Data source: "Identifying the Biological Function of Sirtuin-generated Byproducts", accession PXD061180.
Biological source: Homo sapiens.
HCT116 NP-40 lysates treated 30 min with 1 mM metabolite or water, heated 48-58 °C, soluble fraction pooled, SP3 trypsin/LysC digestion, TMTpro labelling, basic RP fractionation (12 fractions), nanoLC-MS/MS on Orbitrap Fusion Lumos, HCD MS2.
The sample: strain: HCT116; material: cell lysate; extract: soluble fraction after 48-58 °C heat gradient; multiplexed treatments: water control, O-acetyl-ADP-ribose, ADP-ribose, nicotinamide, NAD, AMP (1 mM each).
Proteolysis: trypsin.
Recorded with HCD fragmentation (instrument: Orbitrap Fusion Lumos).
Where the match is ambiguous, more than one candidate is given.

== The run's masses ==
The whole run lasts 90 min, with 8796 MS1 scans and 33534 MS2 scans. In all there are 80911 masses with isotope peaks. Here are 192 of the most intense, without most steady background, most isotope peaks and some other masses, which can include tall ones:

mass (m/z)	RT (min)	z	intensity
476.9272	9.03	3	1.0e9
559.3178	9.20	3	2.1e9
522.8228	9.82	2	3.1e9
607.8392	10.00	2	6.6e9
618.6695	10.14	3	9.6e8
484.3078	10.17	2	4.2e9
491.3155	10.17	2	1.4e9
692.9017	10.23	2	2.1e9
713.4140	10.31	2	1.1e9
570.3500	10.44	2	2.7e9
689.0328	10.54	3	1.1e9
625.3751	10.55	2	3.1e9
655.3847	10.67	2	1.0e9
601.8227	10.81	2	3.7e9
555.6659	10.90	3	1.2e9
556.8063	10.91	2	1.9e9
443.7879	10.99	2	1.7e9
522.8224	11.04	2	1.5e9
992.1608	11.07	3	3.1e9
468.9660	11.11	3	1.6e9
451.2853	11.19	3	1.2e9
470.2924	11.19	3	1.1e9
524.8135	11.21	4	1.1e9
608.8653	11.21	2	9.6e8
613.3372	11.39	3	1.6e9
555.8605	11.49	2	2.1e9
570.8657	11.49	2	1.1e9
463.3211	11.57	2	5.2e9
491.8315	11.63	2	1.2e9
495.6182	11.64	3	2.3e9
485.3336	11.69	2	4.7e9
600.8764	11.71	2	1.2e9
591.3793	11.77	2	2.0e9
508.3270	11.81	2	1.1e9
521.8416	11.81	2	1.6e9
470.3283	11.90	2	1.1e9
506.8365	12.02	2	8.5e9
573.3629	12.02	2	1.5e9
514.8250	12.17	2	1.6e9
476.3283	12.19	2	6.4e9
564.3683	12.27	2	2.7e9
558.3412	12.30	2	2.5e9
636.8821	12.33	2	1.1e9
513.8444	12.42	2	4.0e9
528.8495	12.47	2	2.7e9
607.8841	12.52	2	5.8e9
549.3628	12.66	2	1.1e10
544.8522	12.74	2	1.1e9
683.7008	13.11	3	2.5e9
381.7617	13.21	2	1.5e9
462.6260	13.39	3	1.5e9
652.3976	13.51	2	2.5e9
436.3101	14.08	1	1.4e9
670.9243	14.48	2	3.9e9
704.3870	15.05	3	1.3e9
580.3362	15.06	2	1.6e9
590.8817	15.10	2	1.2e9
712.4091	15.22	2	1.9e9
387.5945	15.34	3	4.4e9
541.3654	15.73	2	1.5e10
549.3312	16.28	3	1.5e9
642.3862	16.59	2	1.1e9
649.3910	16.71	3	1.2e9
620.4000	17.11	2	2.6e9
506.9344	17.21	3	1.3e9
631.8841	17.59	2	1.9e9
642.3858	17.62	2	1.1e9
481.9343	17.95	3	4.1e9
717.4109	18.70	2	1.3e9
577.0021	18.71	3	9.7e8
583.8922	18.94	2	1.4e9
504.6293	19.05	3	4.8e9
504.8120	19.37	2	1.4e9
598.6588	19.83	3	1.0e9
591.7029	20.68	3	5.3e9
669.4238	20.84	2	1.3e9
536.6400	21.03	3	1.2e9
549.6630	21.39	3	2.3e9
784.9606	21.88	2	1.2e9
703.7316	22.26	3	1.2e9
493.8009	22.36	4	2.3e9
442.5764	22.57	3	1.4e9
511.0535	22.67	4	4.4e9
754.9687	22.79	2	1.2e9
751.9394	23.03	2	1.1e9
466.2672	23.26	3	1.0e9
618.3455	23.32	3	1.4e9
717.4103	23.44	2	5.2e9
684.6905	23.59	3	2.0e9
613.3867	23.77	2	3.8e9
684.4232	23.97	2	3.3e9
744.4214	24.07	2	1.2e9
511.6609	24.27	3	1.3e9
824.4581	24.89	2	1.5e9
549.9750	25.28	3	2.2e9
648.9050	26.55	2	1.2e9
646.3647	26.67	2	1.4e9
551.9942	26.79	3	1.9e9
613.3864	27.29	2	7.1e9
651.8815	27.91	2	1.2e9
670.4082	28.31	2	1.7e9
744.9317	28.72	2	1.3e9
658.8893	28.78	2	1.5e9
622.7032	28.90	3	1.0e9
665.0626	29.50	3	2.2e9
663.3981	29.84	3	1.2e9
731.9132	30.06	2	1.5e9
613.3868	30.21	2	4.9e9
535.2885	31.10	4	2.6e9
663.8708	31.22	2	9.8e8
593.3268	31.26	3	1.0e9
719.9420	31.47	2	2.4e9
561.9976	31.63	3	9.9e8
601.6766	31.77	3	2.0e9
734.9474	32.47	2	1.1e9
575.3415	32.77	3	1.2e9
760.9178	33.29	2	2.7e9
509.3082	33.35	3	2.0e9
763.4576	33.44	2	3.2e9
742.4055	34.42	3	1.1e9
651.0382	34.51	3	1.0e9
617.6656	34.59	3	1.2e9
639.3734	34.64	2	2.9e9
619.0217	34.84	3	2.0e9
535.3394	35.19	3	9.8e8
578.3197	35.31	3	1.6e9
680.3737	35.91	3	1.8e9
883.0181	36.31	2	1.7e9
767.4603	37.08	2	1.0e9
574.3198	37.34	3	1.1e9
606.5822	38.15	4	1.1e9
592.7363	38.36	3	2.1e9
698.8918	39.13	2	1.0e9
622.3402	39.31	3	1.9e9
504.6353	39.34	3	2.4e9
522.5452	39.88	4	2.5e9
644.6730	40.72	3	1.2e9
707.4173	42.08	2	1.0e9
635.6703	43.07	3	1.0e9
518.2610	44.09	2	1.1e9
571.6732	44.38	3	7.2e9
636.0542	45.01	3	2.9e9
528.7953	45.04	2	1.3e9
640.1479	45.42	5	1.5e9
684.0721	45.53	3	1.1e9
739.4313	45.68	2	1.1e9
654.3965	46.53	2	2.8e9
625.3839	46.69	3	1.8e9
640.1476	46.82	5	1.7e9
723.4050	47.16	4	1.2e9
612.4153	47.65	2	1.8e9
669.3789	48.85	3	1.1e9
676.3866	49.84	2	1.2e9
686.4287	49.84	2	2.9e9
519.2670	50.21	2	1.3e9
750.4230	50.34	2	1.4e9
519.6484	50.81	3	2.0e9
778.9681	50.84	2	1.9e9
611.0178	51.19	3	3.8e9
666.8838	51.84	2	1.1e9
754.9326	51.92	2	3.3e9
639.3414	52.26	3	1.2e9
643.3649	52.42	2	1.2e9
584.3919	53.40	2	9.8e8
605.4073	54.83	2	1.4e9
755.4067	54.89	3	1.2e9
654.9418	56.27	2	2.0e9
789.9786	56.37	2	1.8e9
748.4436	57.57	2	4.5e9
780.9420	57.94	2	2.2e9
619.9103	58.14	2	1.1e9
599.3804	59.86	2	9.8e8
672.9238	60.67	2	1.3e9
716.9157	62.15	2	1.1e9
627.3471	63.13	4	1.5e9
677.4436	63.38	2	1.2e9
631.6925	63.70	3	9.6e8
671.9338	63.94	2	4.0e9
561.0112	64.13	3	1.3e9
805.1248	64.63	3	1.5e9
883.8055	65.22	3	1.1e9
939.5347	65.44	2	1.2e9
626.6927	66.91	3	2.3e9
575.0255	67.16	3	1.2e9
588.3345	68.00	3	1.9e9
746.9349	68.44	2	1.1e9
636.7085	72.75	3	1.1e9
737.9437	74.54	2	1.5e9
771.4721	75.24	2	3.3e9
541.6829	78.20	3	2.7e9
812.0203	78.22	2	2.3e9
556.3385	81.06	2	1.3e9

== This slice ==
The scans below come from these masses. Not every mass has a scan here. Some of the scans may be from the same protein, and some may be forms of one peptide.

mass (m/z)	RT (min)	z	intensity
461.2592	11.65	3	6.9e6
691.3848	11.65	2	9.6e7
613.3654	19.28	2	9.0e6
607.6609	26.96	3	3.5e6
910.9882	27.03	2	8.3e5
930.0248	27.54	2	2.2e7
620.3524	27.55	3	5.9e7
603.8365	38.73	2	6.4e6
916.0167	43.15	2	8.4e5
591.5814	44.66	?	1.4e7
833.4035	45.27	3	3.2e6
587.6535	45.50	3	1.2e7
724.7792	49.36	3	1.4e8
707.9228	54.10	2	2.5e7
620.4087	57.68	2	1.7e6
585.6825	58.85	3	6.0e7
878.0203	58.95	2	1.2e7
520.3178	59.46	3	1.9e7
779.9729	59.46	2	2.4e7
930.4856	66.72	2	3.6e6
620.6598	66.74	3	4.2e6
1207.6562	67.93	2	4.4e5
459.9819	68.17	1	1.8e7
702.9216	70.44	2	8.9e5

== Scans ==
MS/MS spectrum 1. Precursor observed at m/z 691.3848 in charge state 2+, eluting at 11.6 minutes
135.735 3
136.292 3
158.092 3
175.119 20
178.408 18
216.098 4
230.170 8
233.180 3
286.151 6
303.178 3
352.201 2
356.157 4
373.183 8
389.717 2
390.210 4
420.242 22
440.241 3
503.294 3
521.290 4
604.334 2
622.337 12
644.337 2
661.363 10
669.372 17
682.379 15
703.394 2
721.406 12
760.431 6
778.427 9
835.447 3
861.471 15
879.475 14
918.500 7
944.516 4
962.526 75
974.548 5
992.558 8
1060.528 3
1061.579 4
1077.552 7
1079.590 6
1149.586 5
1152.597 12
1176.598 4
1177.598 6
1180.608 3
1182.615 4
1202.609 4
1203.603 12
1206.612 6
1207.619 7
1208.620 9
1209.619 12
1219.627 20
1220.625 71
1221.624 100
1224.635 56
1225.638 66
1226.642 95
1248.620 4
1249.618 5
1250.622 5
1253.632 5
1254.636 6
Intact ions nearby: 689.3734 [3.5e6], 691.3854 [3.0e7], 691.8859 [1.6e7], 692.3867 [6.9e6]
Matched peaks: 175.119 is y1; 303.178 is y2; 390.210 is y3; 503.294 is y4; 661.363 is y6; 760.431 is y7; 861.471 is y8; 962.526 is y9; 420.242 is b1; 521.290 is b2; 622.337 is b3; 721.406 is b4; 778.427 is b5; 879.475 is b6; 992.558 is b7; 1079.590 is b8; 158.092 is y1-17; 286.151 is y2-17; 373.183 is y3-17; 644.337 is y6-17; 944.516 is y9-18; 703.394 is b4-18; 974.548 is b7-18; 1061.579 is b8-18; 682.379 is precursor-18^2+
Match: [TMTpro]-DTTVGTLSQR
How sure: 99%
Protein: 26S proteasome non-ATPase regulatory subunit 7 (PSMD7, P51665)

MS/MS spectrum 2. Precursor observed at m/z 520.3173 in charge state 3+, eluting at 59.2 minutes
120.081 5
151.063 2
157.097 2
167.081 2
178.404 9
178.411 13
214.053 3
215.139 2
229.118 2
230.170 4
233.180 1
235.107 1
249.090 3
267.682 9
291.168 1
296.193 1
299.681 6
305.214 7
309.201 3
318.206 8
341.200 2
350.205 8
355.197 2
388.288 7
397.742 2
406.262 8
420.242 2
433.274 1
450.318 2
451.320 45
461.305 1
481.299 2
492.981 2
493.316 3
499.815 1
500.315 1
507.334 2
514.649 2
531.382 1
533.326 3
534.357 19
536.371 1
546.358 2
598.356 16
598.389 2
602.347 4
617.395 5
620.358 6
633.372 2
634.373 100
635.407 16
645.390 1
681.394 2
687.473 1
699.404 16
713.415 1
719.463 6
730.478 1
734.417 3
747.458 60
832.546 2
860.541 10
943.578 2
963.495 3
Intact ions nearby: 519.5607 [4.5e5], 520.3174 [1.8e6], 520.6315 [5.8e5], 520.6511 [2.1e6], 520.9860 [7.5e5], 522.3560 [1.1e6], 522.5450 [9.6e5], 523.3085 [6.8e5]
Matched peaks: 451.320 is y1; 598.356 is y2; 299.681 is y2^2+; 699.404 is y3; 350.205 is y3^2+; 406.262 is b1; 634.373 is b3; 747.458 is b4; 860.541 is b5; 534.357 is y2-64; 267.682 is y2-64^2+; 291.168 is y2-17^2+; 635.407 is y3-64; 681.394 is y3-18; 318.206 is y3-64^2+; 341.200 is y3-18^2+; 397.742 is y4-18^2+; 943.578 is b6-18; 719.463 is a4; 832.546 is a5; 215.139 is internal LT; 229.118 is internal LD; 249.090 is internal TM[Oxidation]; 305.214 is intact tag
Match: [TMTpro]-TLDLLTM[Oxidation]K[TMTpro]
How sure: 99%
Protein: Septin-10 (SEPTIN10, Q9P0V9)

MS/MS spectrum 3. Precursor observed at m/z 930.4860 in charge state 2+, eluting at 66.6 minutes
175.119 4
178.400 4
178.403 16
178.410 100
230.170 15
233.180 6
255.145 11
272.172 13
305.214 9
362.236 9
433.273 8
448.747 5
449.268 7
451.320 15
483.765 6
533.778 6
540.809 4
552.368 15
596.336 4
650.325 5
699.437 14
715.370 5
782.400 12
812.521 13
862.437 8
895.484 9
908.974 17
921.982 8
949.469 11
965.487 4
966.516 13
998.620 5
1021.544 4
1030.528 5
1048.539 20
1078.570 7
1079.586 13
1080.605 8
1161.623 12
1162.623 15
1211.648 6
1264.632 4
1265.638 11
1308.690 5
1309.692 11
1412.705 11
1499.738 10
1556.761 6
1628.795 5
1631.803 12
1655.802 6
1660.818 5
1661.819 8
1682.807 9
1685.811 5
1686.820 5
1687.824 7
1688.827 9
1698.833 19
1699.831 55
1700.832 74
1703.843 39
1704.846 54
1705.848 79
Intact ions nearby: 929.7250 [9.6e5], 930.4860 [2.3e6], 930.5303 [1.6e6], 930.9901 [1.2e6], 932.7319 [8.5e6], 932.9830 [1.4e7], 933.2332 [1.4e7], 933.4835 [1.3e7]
Matched peaks: 175.119 is y1; 272.172 is y2; 650.325 is y5; 965.487 is y8; 1078.570 is y9; 1264.632 is y11; 362.236 is b1; 449.268 is b2; 596.336 is b3; 782.400 is b5; 895.484 is b6; 966.516 is b7; 255.145 is y2-17; 305.214 is intact tag
Match: [TMTpro]-GSFGELALMYNTPR
How sure: 90%
Protein: cAMP-dependent protein kinase type II-alpha regulatory subunit (PRKAR2A, P13861) (or a close relative)

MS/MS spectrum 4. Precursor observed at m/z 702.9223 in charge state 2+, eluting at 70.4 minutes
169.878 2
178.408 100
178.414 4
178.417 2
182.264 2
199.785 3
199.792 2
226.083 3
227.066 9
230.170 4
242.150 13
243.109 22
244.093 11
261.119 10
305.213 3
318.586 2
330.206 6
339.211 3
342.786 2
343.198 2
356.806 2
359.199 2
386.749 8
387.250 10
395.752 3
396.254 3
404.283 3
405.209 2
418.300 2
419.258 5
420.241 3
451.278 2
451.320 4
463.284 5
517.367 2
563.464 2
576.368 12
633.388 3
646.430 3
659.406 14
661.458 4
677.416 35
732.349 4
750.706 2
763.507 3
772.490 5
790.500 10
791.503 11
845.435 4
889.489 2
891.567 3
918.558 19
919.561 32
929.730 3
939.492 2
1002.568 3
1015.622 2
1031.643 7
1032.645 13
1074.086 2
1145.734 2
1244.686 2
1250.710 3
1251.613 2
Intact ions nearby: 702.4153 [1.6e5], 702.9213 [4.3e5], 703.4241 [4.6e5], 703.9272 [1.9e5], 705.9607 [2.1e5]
Matched peaks: 261.119 is y2; 463.284 is b2; 576.368 is b3; 677.416 is b4; 790.500 is b5; 918.558 is b6; 1031.643 is b7; 243.109 is y2-18; 244.093 is y2-17; 659.406 is b4-18; 772.490 is b5-18; 343.198 is internal TIQ; 305.213 is intact tag
Match: [TMTpro]-SALTIQLIQN
How sure: 99%
Protein: GTPase KRas (KRAS, P01116) (or a close relative)

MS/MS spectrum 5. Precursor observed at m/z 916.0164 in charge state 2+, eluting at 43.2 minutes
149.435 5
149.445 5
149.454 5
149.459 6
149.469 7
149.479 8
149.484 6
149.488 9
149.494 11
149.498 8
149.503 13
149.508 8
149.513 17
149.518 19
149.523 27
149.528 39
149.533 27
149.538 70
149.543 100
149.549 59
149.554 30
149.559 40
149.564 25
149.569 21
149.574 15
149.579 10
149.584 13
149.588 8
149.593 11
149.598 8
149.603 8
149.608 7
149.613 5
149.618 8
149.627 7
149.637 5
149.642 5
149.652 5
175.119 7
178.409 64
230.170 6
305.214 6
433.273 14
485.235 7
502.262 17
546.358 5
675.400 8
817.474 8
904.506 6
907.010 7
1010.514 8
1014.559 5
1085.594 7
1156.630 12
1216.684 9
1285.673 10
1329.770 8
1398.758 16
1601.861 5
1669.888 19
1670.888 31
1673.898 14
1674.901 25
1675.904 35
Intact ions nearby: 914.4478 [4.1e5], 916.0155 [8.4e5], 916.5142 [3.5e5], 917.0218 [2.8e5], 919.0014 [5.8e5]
Matched peaks: 175.119 is y1; 502.262 is y4; 1014.559 is y9; 1085.594 is y10; 1156.630 is y11; 1285.673 is y12; 1398.758 is y13; 433.273 is b1; 546.358 is b2; 675.400 is b3; 817.474 is b5; 904.506 is b6; 1216.684 is b9; 1329.770 is b10; 485.235 is y4-17; 907.010 is precursor-18^2+; 305.214 is intact tag
Match: [TMTpro]-QLEAASLQAIPTER
How sure: 90%
Protein: Protein-lysine N-methyltransferase SMYD4 (SMYD4, Q8IYR2)

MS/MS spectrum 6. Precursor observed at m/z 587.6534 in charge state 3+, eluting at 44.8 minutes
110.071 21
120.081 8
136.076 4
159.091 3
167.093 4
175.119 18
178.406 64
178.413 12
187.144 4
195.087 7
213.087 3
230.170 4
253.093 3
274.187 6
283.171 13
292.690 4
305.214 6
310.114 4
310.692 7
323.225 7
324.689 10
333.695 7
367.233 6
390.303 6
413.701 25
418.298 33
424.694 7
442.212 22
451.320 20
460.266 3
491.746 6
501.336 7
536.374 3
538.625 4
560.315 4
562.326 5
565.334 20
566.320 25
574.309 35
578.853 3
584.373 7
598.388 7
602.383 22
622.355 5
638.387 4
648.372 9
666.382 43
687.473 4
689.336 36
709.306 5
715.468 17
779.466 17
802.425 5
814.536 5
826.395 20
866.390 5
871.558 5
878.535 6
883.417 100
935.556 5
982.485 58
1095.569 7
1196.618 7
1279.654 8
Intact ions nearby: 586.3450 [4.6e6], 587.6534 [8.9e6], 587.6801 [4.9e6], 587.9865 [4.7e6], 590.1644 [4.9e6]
Matched peaks: 175.119 is y1; 274.187 is y2; 460.266 is y3; 574.309 is y4; 689.336 is y5; 826.395 is y6; 413.701 is y6^2+; 883.417 is y7; 442.212 is y7^2+; 982.485 is y8; 491.746 is y8^2+; 1095.569 is y9; 1196.618 is y10; 418.298 is b1; 565.334 is b2; 666.382 is b3; 779.466 is b4; 878.535 is b5; 935.556 is b6; 866.390 is y7-17; 1279.654 is y11-64; 501.336 is b2-64; 602.383 is b3-64; 648.372 is b3-18; 715.468 is b4-64; 814.536 is b5-64; 871.558 is b6-64; 390.303 is a1; 638.387 is a3; 566.320 is precursor-64^3+; 167.093 is internal GH-28; 195.087 is internal GH; 253.093 is internal HD; 310.114 is internal GHD; 110.071 is immonium H; 159.091 is immonium W; 305.214 is intact tag
Match: [TMTpro]-LM[Oxidation]TLVGHDNWVR
How sure: 99%
Protein: Platelet-activating factor acetylhydrolase IB subunit beta (PAFAH1B1, P43034)

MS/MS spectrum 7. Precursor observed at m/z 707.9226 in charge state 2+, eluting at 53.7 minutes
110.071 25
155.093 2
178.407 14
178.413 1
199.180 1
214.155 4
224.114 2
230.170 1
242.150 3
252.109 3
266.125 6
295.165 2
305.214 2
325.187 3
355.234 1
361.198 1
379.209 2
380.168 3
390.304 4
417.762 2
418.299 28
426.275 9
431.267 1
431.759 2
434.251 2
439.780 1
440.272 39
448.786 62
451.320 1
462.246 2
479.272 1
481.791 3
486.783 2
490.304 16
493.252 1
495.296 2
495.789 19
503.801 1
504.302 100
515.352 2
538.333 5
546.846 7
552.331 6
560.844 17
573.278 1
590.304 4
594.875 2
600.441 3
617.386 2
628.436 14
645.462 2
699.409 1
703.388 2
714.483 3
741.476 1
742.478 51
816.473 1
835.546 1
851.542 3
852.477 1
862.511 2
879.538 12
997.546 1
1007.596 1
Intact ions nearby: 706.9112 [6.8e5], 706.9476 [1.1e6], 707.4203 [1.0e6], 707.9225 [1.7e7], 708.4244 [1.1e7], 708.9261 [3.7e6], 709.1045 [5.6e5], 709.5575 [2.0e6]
Matched peaks: 295.165 is y2; 997.546 is y8; 418.299 is b1; 515.352 is b2; 628.436 is b3; 742.478 is b4; 879.538 is b5; 440.272 is b5^2+; 1007.596 is b6; 504.302 is b6^2+; 560.844 is b7^2+; 617.386 is b8^2+; 862.511 is b5-17; 431.267 is b5-18^2+; 431.759 is b5-17^2+; 495.296 is b6-18^2+; 495.789 is b6-17^2+; 552.331 is b7-17^2+; 390.304 is a1; 600.441 is a3; 714.483 is a4; 851.542 is a5; 699.409 is precursor-17^2+; 214.155 is internal QI-28; 224.114 is internal NH-28; 242.150 is internal QI; 252.109 is internal NH; 266.125 is internal HQ; 325.187 is internal PIN; 355.234 is internal QII; 379.209 is internal HQI; 380.168 is internal NHQ; 462.246 is internal PINH; 493.252 is internal INHQ; 590.304 is internal PINHQ; 703.388 is internal PINHQI; 110.071 is immonium H; 305.214 is intact tag
Match: [TMTpro]-LPINHQIIY
How sure: 99%
Protein: 26S proteasome non-ATPase regulatory subunit 7 (PSMD7, P51665)

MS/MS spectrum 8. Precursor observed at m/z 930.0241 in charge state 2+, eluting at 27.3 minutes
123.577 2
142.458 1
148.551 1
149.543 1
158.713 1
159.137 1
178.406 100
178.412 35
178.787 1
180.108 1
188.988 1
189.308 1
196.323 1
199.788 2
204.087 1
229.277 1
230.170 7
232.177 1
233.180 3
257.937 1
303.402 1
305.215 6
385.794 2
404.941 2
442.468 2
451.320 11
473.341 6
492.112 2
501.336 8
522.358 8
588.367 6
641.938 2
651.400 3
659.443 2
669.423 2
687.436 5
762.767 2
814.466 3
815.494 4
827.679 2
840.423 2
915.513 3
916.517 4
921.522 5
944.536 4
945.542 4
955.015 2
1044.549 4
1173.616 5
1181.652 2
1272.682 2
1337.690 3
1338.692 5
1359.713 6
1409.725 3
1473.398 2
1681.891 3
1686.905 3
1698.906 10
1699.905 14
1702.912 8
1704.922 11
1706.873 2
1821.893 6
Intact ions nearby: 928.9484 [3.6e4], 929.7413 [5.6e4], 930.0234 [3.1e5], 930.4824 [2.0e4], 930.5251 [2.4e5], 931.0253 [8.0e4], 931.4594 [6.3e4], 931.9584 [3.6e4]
Matched peaks: 451.320 is y1; 522.358 is y2; 651.400 is y3; 814.466 is y4; 915.513 is y5; 1044.549 is y6; 501.336 is b2; 588.367 is b3; 687.436 is b4; 815.494 is b5; 944.536 is b6; 1337.690 is b9; 669.423 is b4-18; 473.341 is a2; 659.443 is a4; 305.215 is intact tag; 945.542 is b6 13C
Match: [TMTpro]-PVSVQETYEAK[TMTpro]
How sure: 99%
Protein: Septin-10 (SEPTIN10, Q9P0V9)

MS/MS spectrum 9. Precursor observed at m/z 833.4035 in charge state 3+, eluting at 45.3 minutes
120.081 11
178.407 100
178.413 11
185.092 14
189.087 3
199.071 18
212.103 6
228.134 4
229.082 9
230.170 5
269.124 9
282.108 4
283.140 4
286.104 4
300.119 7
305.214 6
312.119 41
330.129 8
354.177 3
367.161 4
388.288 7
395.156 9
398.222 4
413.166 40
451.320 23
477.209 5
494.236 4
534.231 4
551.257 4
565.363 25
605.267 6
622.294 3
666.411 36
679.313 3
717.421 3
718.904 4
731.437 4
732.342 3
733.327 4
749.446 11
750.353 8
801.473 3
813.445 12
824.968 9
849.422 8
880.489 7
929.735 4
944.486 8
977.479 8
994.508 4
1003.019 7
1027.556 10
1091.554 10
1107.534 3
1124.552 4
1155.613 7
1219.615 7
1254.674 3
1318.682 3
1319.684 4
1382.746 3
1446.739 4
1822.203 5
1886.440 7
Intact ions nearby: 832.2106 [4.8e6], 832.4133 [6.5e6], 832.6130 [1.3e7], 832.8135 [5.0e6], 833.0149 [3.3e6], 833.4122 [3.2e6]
Matched peaks: 451.320 is y1; 565.363 is y2; 666.411 is y3; 813.445 is y4; 944.486 is y5; 1091.554 is y6; 1219.615 is y7; 1318.682 is y8; 1446.739 is y10; 229.082 is b2; 330.129 is b3; 749.446 is y4-64; 398.222 is y4-18^2+; 880.489 is y5-64; 1027.556 is y6-64; 1155.613 is y7-64; 1382.746 is y10-64; 977.479 is y16-17^2+; 312.119 is b3-18; 413.166 is b4-18; 228.134 is internal GAV; 269.124 is internal PNG; 283.140 is internal GPQ; 354.177 is internal PQGA; 494.236 is internal PNGPQ; 551.257 is internal PNGPQG; 120.081 is immonium F; 305.214 is intact tag; 1319.684 is y8 13C
Match: [Acetyl]-ADTTPNGPQGAGAVQFMM[Oxidation]TNK[TMTpro]
How sure: 99%
Protein: Transmembrane protein 33 (TMEM33, P57088)

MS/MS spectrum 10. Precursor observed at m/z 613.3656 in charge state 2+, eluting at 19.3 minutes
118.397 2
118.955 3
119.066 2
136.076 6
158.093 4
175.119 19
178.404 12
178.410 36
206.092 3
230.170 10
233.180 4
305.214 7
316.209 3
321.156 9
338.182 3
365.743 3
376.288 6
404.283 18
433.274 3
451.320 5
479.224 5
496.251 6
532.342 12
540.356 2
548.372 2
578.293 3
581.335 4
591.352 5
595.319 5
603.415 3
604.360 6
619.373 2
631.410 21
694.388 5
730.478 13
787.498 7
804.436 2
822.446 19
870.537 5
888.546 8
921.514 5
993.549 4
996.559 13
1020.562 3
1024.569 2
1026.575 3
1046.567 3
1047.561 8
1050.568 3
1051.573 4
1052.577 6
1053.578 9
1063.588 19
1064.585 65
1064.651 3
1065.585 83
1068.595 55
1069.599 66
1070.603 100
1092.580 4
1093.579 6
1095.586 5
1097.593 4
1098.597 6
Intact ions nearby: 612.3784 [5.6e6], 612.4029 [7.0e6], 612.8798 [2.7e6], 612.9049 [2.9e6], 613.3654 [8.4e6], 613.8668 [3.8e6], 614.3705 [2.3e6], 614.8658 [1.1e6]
Matched peaks: 175.119 is y1; 338.182 is y2; 496.251 is y4; 595.319 is y5; 694.388 is y6; 822.446 is y7; 404.283 is b1; 532.342 is b2; 631.410 is b3; 730.478 is b4; 787.498 is b5; 888.546 is b6; 158.093 is y1-17; 321.156 is y2-17; 479.224 is y4-17; 578.293 is y5-17; 804.436 is y7-18; 870.537 is b6-18; 376.288 is a1; 603.415 is a3; 604.360 is precursor-18^2+; 136.076 is immonium Y; 305.214 is intact tag
Match: [TMTpro]-VQVVGTYR
How sure: 99%
Protein: DNA replication licensing factor MCM3 (MCM3, P25205)

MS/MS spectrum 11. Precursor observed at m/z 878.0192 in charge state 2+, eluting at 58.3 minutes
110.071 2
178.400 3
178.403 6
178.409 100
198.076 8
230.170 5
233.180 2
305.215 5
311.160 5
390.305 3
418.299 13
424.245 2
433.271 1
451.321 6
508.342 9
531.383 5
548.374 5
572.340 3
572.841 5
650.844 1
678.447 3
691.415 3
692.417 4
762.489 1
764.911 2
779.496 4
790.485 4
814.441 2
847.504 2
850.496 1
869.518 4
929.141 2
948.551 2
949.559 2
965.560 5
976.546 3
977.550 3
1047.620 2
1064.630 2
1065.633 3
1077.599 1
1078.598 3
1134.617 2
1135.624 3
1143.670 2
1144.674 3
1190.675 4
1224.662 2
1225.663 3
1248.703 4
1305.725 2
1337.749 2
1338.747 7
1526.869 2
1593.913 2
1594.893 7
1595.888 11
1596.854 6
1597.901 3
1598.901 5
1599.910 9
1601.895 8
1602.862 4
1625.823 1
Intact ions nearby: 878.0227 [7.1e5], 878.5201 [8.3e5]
Matched peaks: 451.321 is y1; 508.342 is y2; 678.447 is y4; 779.496 is y5; 965.560 is y7; 1064.630 is y8; 1224.662 is y9; 1337.749 is y10; 418.299 is b1; 531.383 is b2; 691.415 is b3; 790.485 is b4; 847.504 is b5; 976.546 is b6; 1077.599 is b7; 1134.617 is b8; 390.305 is a1; 762.489 is a4; 948.551 is a6; 305.215 is intact tag; 949.559 is a6 13C; 977.550 is b6 13C; 1135.624 is b8 13C; 1225.663 is y9 13C
Match: [TMTpro]-ILC[Carbamidomethyl]VGETGIGK[TMTpro]
How sure: 95%
Protein: Septin-10 (SEPTIN10, Q9P0V9) (or a close relative)

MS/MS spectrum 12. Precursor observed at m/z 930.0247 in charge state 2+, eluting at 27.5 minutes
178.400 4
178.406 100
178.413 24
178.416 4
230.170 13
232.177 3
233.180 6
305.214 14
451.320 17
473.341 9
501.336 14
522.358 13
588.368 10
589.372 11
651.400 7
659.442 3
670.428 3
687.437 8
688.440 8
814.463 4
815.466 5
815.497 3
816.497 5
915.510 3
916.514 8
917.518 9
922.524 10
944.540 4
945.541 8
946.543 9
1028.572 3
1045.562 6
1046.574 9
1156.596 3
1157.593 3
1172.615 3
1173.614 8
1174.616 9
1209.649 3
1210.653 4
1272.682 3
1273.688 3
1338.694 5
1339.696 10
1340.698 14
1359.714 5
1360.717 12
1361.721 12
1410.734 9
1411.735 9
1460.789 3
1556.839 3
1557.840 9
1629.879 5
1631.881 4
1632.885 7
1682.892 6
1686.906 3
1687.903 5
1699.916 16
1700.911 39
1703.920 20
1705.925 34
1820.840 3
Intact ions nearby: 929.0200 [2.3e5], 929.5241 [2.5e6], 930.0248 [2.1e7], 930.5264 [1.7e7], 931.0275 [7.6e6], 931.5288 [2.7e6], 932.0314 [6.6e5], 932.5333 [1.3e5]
Same precursor as scan 8 and at about the same time. Shared peaks include that scan's b4, b5, b6, y1, y2, y3, y4 and y5.
Matched peaks: 451.320 is y1; 522.358 is y2; 651.400 is y3; 814.463 is y4; 915.510 is y5; 1172.615 is y7; 501.336 is b2; 588.368 is b3; 687.437 is b4; 815.497 is b5; 944.540 is b6; 1340.698 is y9-18; 473.341 is a2; 659.442 is a4; 305.214 is intact tag
Match: [TMTpro]-PVSVQETYEAK[TMTpro]
How sure: 99%
Protein: Septin-10 (SEPTIN10, Q9P0V9)

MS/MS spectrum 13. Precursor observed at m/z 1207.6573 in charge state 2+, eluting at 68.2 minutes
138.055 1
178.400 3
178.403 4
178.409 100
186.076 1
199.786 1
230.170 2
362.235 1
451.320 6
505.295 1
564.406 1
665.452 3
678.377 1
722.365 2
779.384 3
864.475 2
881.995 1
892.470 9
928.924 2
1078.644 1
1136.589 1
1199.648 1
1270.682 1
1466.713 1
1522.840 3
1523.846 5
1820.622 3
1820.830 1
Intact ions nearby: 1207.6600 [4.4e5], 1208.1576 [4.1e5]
Matched peaks: 451.320 is y1; 564.406 is y2; 665.452 is y3; 1078.644 is y7; 1522.840 is y11; 362.235 is b1; 722.365 is b5; 779.384 is b6; 892.470 is b7; 1136.589 is b9; 864.475 is a7
Match: [TMTpro]-GSSGEGLPFAEEGNLTIK[TMTpro]
How sure: 99%
Protein: Caskin-2 (CASKIN2, Q8WXE0)

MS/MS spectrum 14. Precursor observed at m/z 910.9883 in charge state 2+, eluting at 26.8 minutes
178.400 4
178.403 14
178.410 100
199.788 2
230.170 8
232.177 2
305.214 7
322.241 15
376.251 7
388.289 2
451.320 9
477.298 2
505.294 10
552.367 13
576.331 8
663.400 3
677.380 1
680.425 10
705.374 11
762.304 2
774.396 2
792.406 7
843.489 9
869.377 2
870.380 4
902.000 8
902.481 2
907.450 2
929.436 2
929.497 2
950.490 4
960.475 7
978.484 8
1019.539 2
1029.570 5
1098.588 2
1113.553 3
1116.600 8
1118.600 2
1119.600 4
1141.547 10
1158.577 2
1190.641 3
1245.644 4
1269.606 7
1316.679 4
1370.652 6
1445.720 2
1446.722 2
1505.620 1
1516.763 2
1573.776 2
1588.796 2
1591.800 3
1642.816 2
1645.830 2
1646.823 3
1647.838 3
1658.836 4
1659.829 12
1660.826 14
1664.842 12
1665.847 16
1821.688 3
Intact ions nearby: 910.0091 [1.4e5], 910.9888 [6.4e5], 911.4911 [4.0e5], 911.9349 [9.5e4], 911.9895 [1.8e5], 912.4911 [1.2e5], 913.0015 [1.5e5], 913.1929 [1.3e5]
Matched peaks: 451.320 is y1; 552.367 is y2; 680.425 is y3; 843.489 is y4; 1029.570 is y5; 1116.600 is y6; 1245.644 is y7; 1316.679 is y8; 1445.720 is y9; 376.251 is b1; 505.294 is b2; 576.331 is b3; 705.374 is b4; 792.406 is b5; 978.484 is b6; 1141.547 is b7; 1269.606 is b8; 1370.652 is b9; 663.400 is y3-17; 1098.588 is y6-18; 774.396 is b5-18; 960.475 is b6-18; 477.298 is a2; 677.380 is a4; 950.490 is a6; 1113.553 is a7; 902.481 is precursor-17^2+; 305.214 is intact tag; 1446.722 is y9 13C
Match: [TMTpro]-AEAESWYQTK[TMTpro]
How sure: 99%
Protein: Keratin, type II cytoskeletal 6A (KRT6A, P02538) (or a close relative), a common contaminant

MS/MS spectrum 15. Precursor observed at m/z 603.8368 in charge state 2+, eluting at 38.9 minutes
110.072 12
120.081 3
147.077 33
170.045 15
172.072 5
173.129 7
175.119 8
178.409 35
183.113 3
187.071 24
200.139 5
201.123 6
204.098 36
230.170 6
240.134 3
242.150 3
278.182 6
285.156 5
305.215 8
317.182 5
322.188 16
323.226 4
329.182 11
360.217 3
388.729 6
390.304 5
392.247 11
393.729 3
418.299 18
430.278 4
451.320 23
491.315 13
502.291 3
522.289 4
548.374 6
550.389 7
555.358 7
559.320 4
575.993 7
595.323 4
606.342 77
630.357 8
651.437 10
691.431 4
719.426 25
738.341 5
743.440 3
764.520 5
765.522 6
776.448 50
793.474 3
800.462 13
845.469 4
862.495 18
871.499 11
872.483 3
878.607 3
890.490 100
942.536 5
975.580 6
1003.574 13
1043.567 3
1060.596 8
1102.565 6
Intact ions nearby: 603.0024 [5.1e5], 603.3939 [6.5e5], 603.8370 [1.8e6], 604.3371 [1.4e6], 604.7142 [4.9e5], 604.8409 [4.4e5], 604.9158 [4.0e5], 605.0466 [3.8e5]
Matched peaks: 147.077 is y1; 204.098 is y2; 317.182 is y3; 392.247 is b1; 491.315 is b2; 606.342 is b3; 719.426 is b4; 776.448 is b5; 890.490 is b6; 1003.574 is b7; 1060.596 is b8; 187.071 is y2-17; 872.483 is b6-18; 1043.567 is b8-17; 691.431 is a4; 862.495 is a6; 975.580 is a7; 595.323 is precursor-17^2+; 172.072 is internal GN; 285.156 is internal LGN; 305.215 is intact tag
Match: [TMTpro]-SVDLGNLGQ
How sure: 99%
Protein: cAMP-dependent protein kinase type II-alpha regulatory subunit (PRKAR2A, P13861)

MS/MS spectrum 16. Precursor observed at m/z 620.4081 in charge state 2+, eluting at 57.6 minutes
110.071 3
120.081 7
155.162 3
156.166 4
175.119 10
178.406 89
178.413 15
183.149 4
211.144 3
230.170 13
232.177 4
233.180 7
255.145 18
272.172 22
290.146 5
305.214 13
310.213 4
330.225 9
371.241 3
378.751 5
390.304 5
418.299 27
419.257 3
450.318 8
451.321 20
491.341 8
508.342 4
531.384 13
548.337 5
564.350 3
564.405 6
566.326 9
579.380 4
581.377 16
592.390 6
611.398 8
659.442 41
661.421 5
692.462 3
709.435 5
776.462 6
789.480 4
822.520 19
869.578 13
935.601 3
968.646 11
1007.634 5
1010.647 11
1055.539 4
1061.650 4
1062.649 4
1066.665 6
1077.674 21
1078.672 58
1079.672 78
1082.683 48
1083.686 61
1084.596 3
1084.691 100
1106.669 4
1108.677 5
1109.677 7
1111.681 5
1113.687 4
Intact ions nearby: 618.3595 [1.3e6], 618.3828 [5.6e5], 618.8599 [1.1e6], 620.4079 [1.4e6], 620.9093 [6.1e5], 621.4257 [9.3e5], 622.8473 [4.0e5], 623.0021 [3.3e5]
Matched peaks: 175.119 is y1; 272.172 is y2; 371.241 is y3; 581.377 is y5; 709.435 is y6; 822.520 is y7; 418.299 is b1; 531.384 is b2; 659.442 is b3; 869.578 is b5; 968.646 is b6; 255.145 is y2-17; 564.350 is y5-17; 390.304 is a1; 611.398 is precursor-18^2+; 310.213 is internal PLV; 305.214 is intact tag
Match: [TMTpro]-LLQPLVPR
How sure: 99%
Protein: ATP-dependent RNA helicase DDX51 (DDX51, Q8N8A6)

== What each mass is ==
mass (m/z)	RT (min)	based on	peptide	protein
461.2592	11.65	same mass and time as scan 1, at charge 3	[TMTpro]-DTTVGTLSQR	PSMD7
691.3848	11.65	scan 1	[TMTpro]-DTTVGTLSQR	PSMD7
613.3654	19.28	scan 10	[TMTpro]-VQVVGTYR	MCM3
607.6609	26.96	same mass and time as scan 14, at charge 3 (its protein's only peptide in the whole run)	[TMTpro]-AEAESWYQTK[TMTpro]	KRT6A (or a close relative), a contaminant (rests on one peptide)
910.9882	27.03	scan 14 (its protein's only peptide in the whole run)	[TMTpro]-AEAESWYQTK[TMTpro]	KRT6A (or a close relative), a contaminant (rests on one peptide)
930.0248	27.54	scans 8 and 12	[TMTpro]-PVSVQETYEAK[TMTpro]	SEPTIN10
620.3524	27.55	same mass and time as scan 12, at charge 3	[TMTpro]-PVSVQETYEAK[TMTpro]	SEPTIN10
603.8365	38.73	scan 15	[TMTpro]-SVDLGNLGQ	PRKAR2A
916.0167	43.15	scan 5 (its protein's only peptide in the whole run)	[TMTpro]-QLEAASLQAIPTER	SMYD4 (rests on one peptide)
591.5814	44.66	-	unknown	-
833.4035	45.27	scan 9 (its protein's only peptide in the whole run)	[Acetyl]-ADTTPNGPQGAGAVQFMM[Oxidation]TNK[TMTpro]	TMEM33 (rests on one peptide)
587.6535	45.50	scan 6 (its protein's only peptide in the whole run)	[TMTpro]-LM[Oxidation]TLVGHDNWVR	PAFAH1B1 (rests on one peptide)
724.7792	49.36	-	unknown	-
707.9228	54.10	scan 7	[TMTpro]-LPINHQIIY	PSMD7
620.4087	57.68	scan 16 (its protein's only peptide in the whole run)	[TMTpro]-LLQPLVPR	DDX51 (rests on one peptide)
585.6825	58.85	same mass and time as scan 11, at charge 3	[TMTpro]-ILC[Carbamidomethyl]VGETGIGK[TMTpro]	SEPTIN10 (or a close relative)
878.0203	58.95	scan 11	[TMTpro]-ILC[Carbamidomethyl]VGETGIGK[TMTpro]	SEPTIN10 (or a close relative)
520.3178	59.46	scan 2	[TMTpro]-TLDLLTM[Oxidation]K[TMTpro]	SEPTIN10
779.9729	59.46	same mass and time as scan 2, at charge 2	[TMTpro]-TLDLLTM[Oxidation]K[TMTpro]	SEPTIN10
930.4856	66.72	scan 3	[TMTpro]-GSFGELALMYNTPR	PRKAR2A (or a close relative)
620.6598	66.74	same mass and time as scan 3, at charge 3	[TMTpro]-GSFGELALMYNTPR	PRKAR2A (or a close relative)
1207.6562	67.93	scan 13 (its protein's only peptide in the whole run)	[TMTpro]-GSSGEGLPFAEEGNLTIK[TMTpro]	CASKIN2 (rests on one peptide)
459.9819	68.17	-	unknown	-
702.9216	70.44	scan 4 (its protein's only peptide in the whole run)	[TMTpro]-SALTIQLIQN	KRAS (or a close relative) (rests on one peptide)

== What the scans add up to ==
- Scans 1 and 7: 2 peptides of 26S proteasome non-ATPase regulatory subunit 7 (PSMD7, P51665). These scans cover residues 181-190 and 220-228 of its 324 residues.
- Scans 2, 8, 11 and 12: 3 peptides of Septin-10 (SEPTIN10, Q9P0V9). These scans cover residues 69-79, 188-195 and 341-351 of its 454 residues. 1 of the peptides could also come from a close relative.
- Scans 3 and 15: 2 peptides of cAMP-dependent protein kinase type II-alpha regulatory subunit (PRKAR2A, P13861). These scans cover residues 204-217 and 396-404 of its 404 residues. 1 of the peptides could also come from a close relative.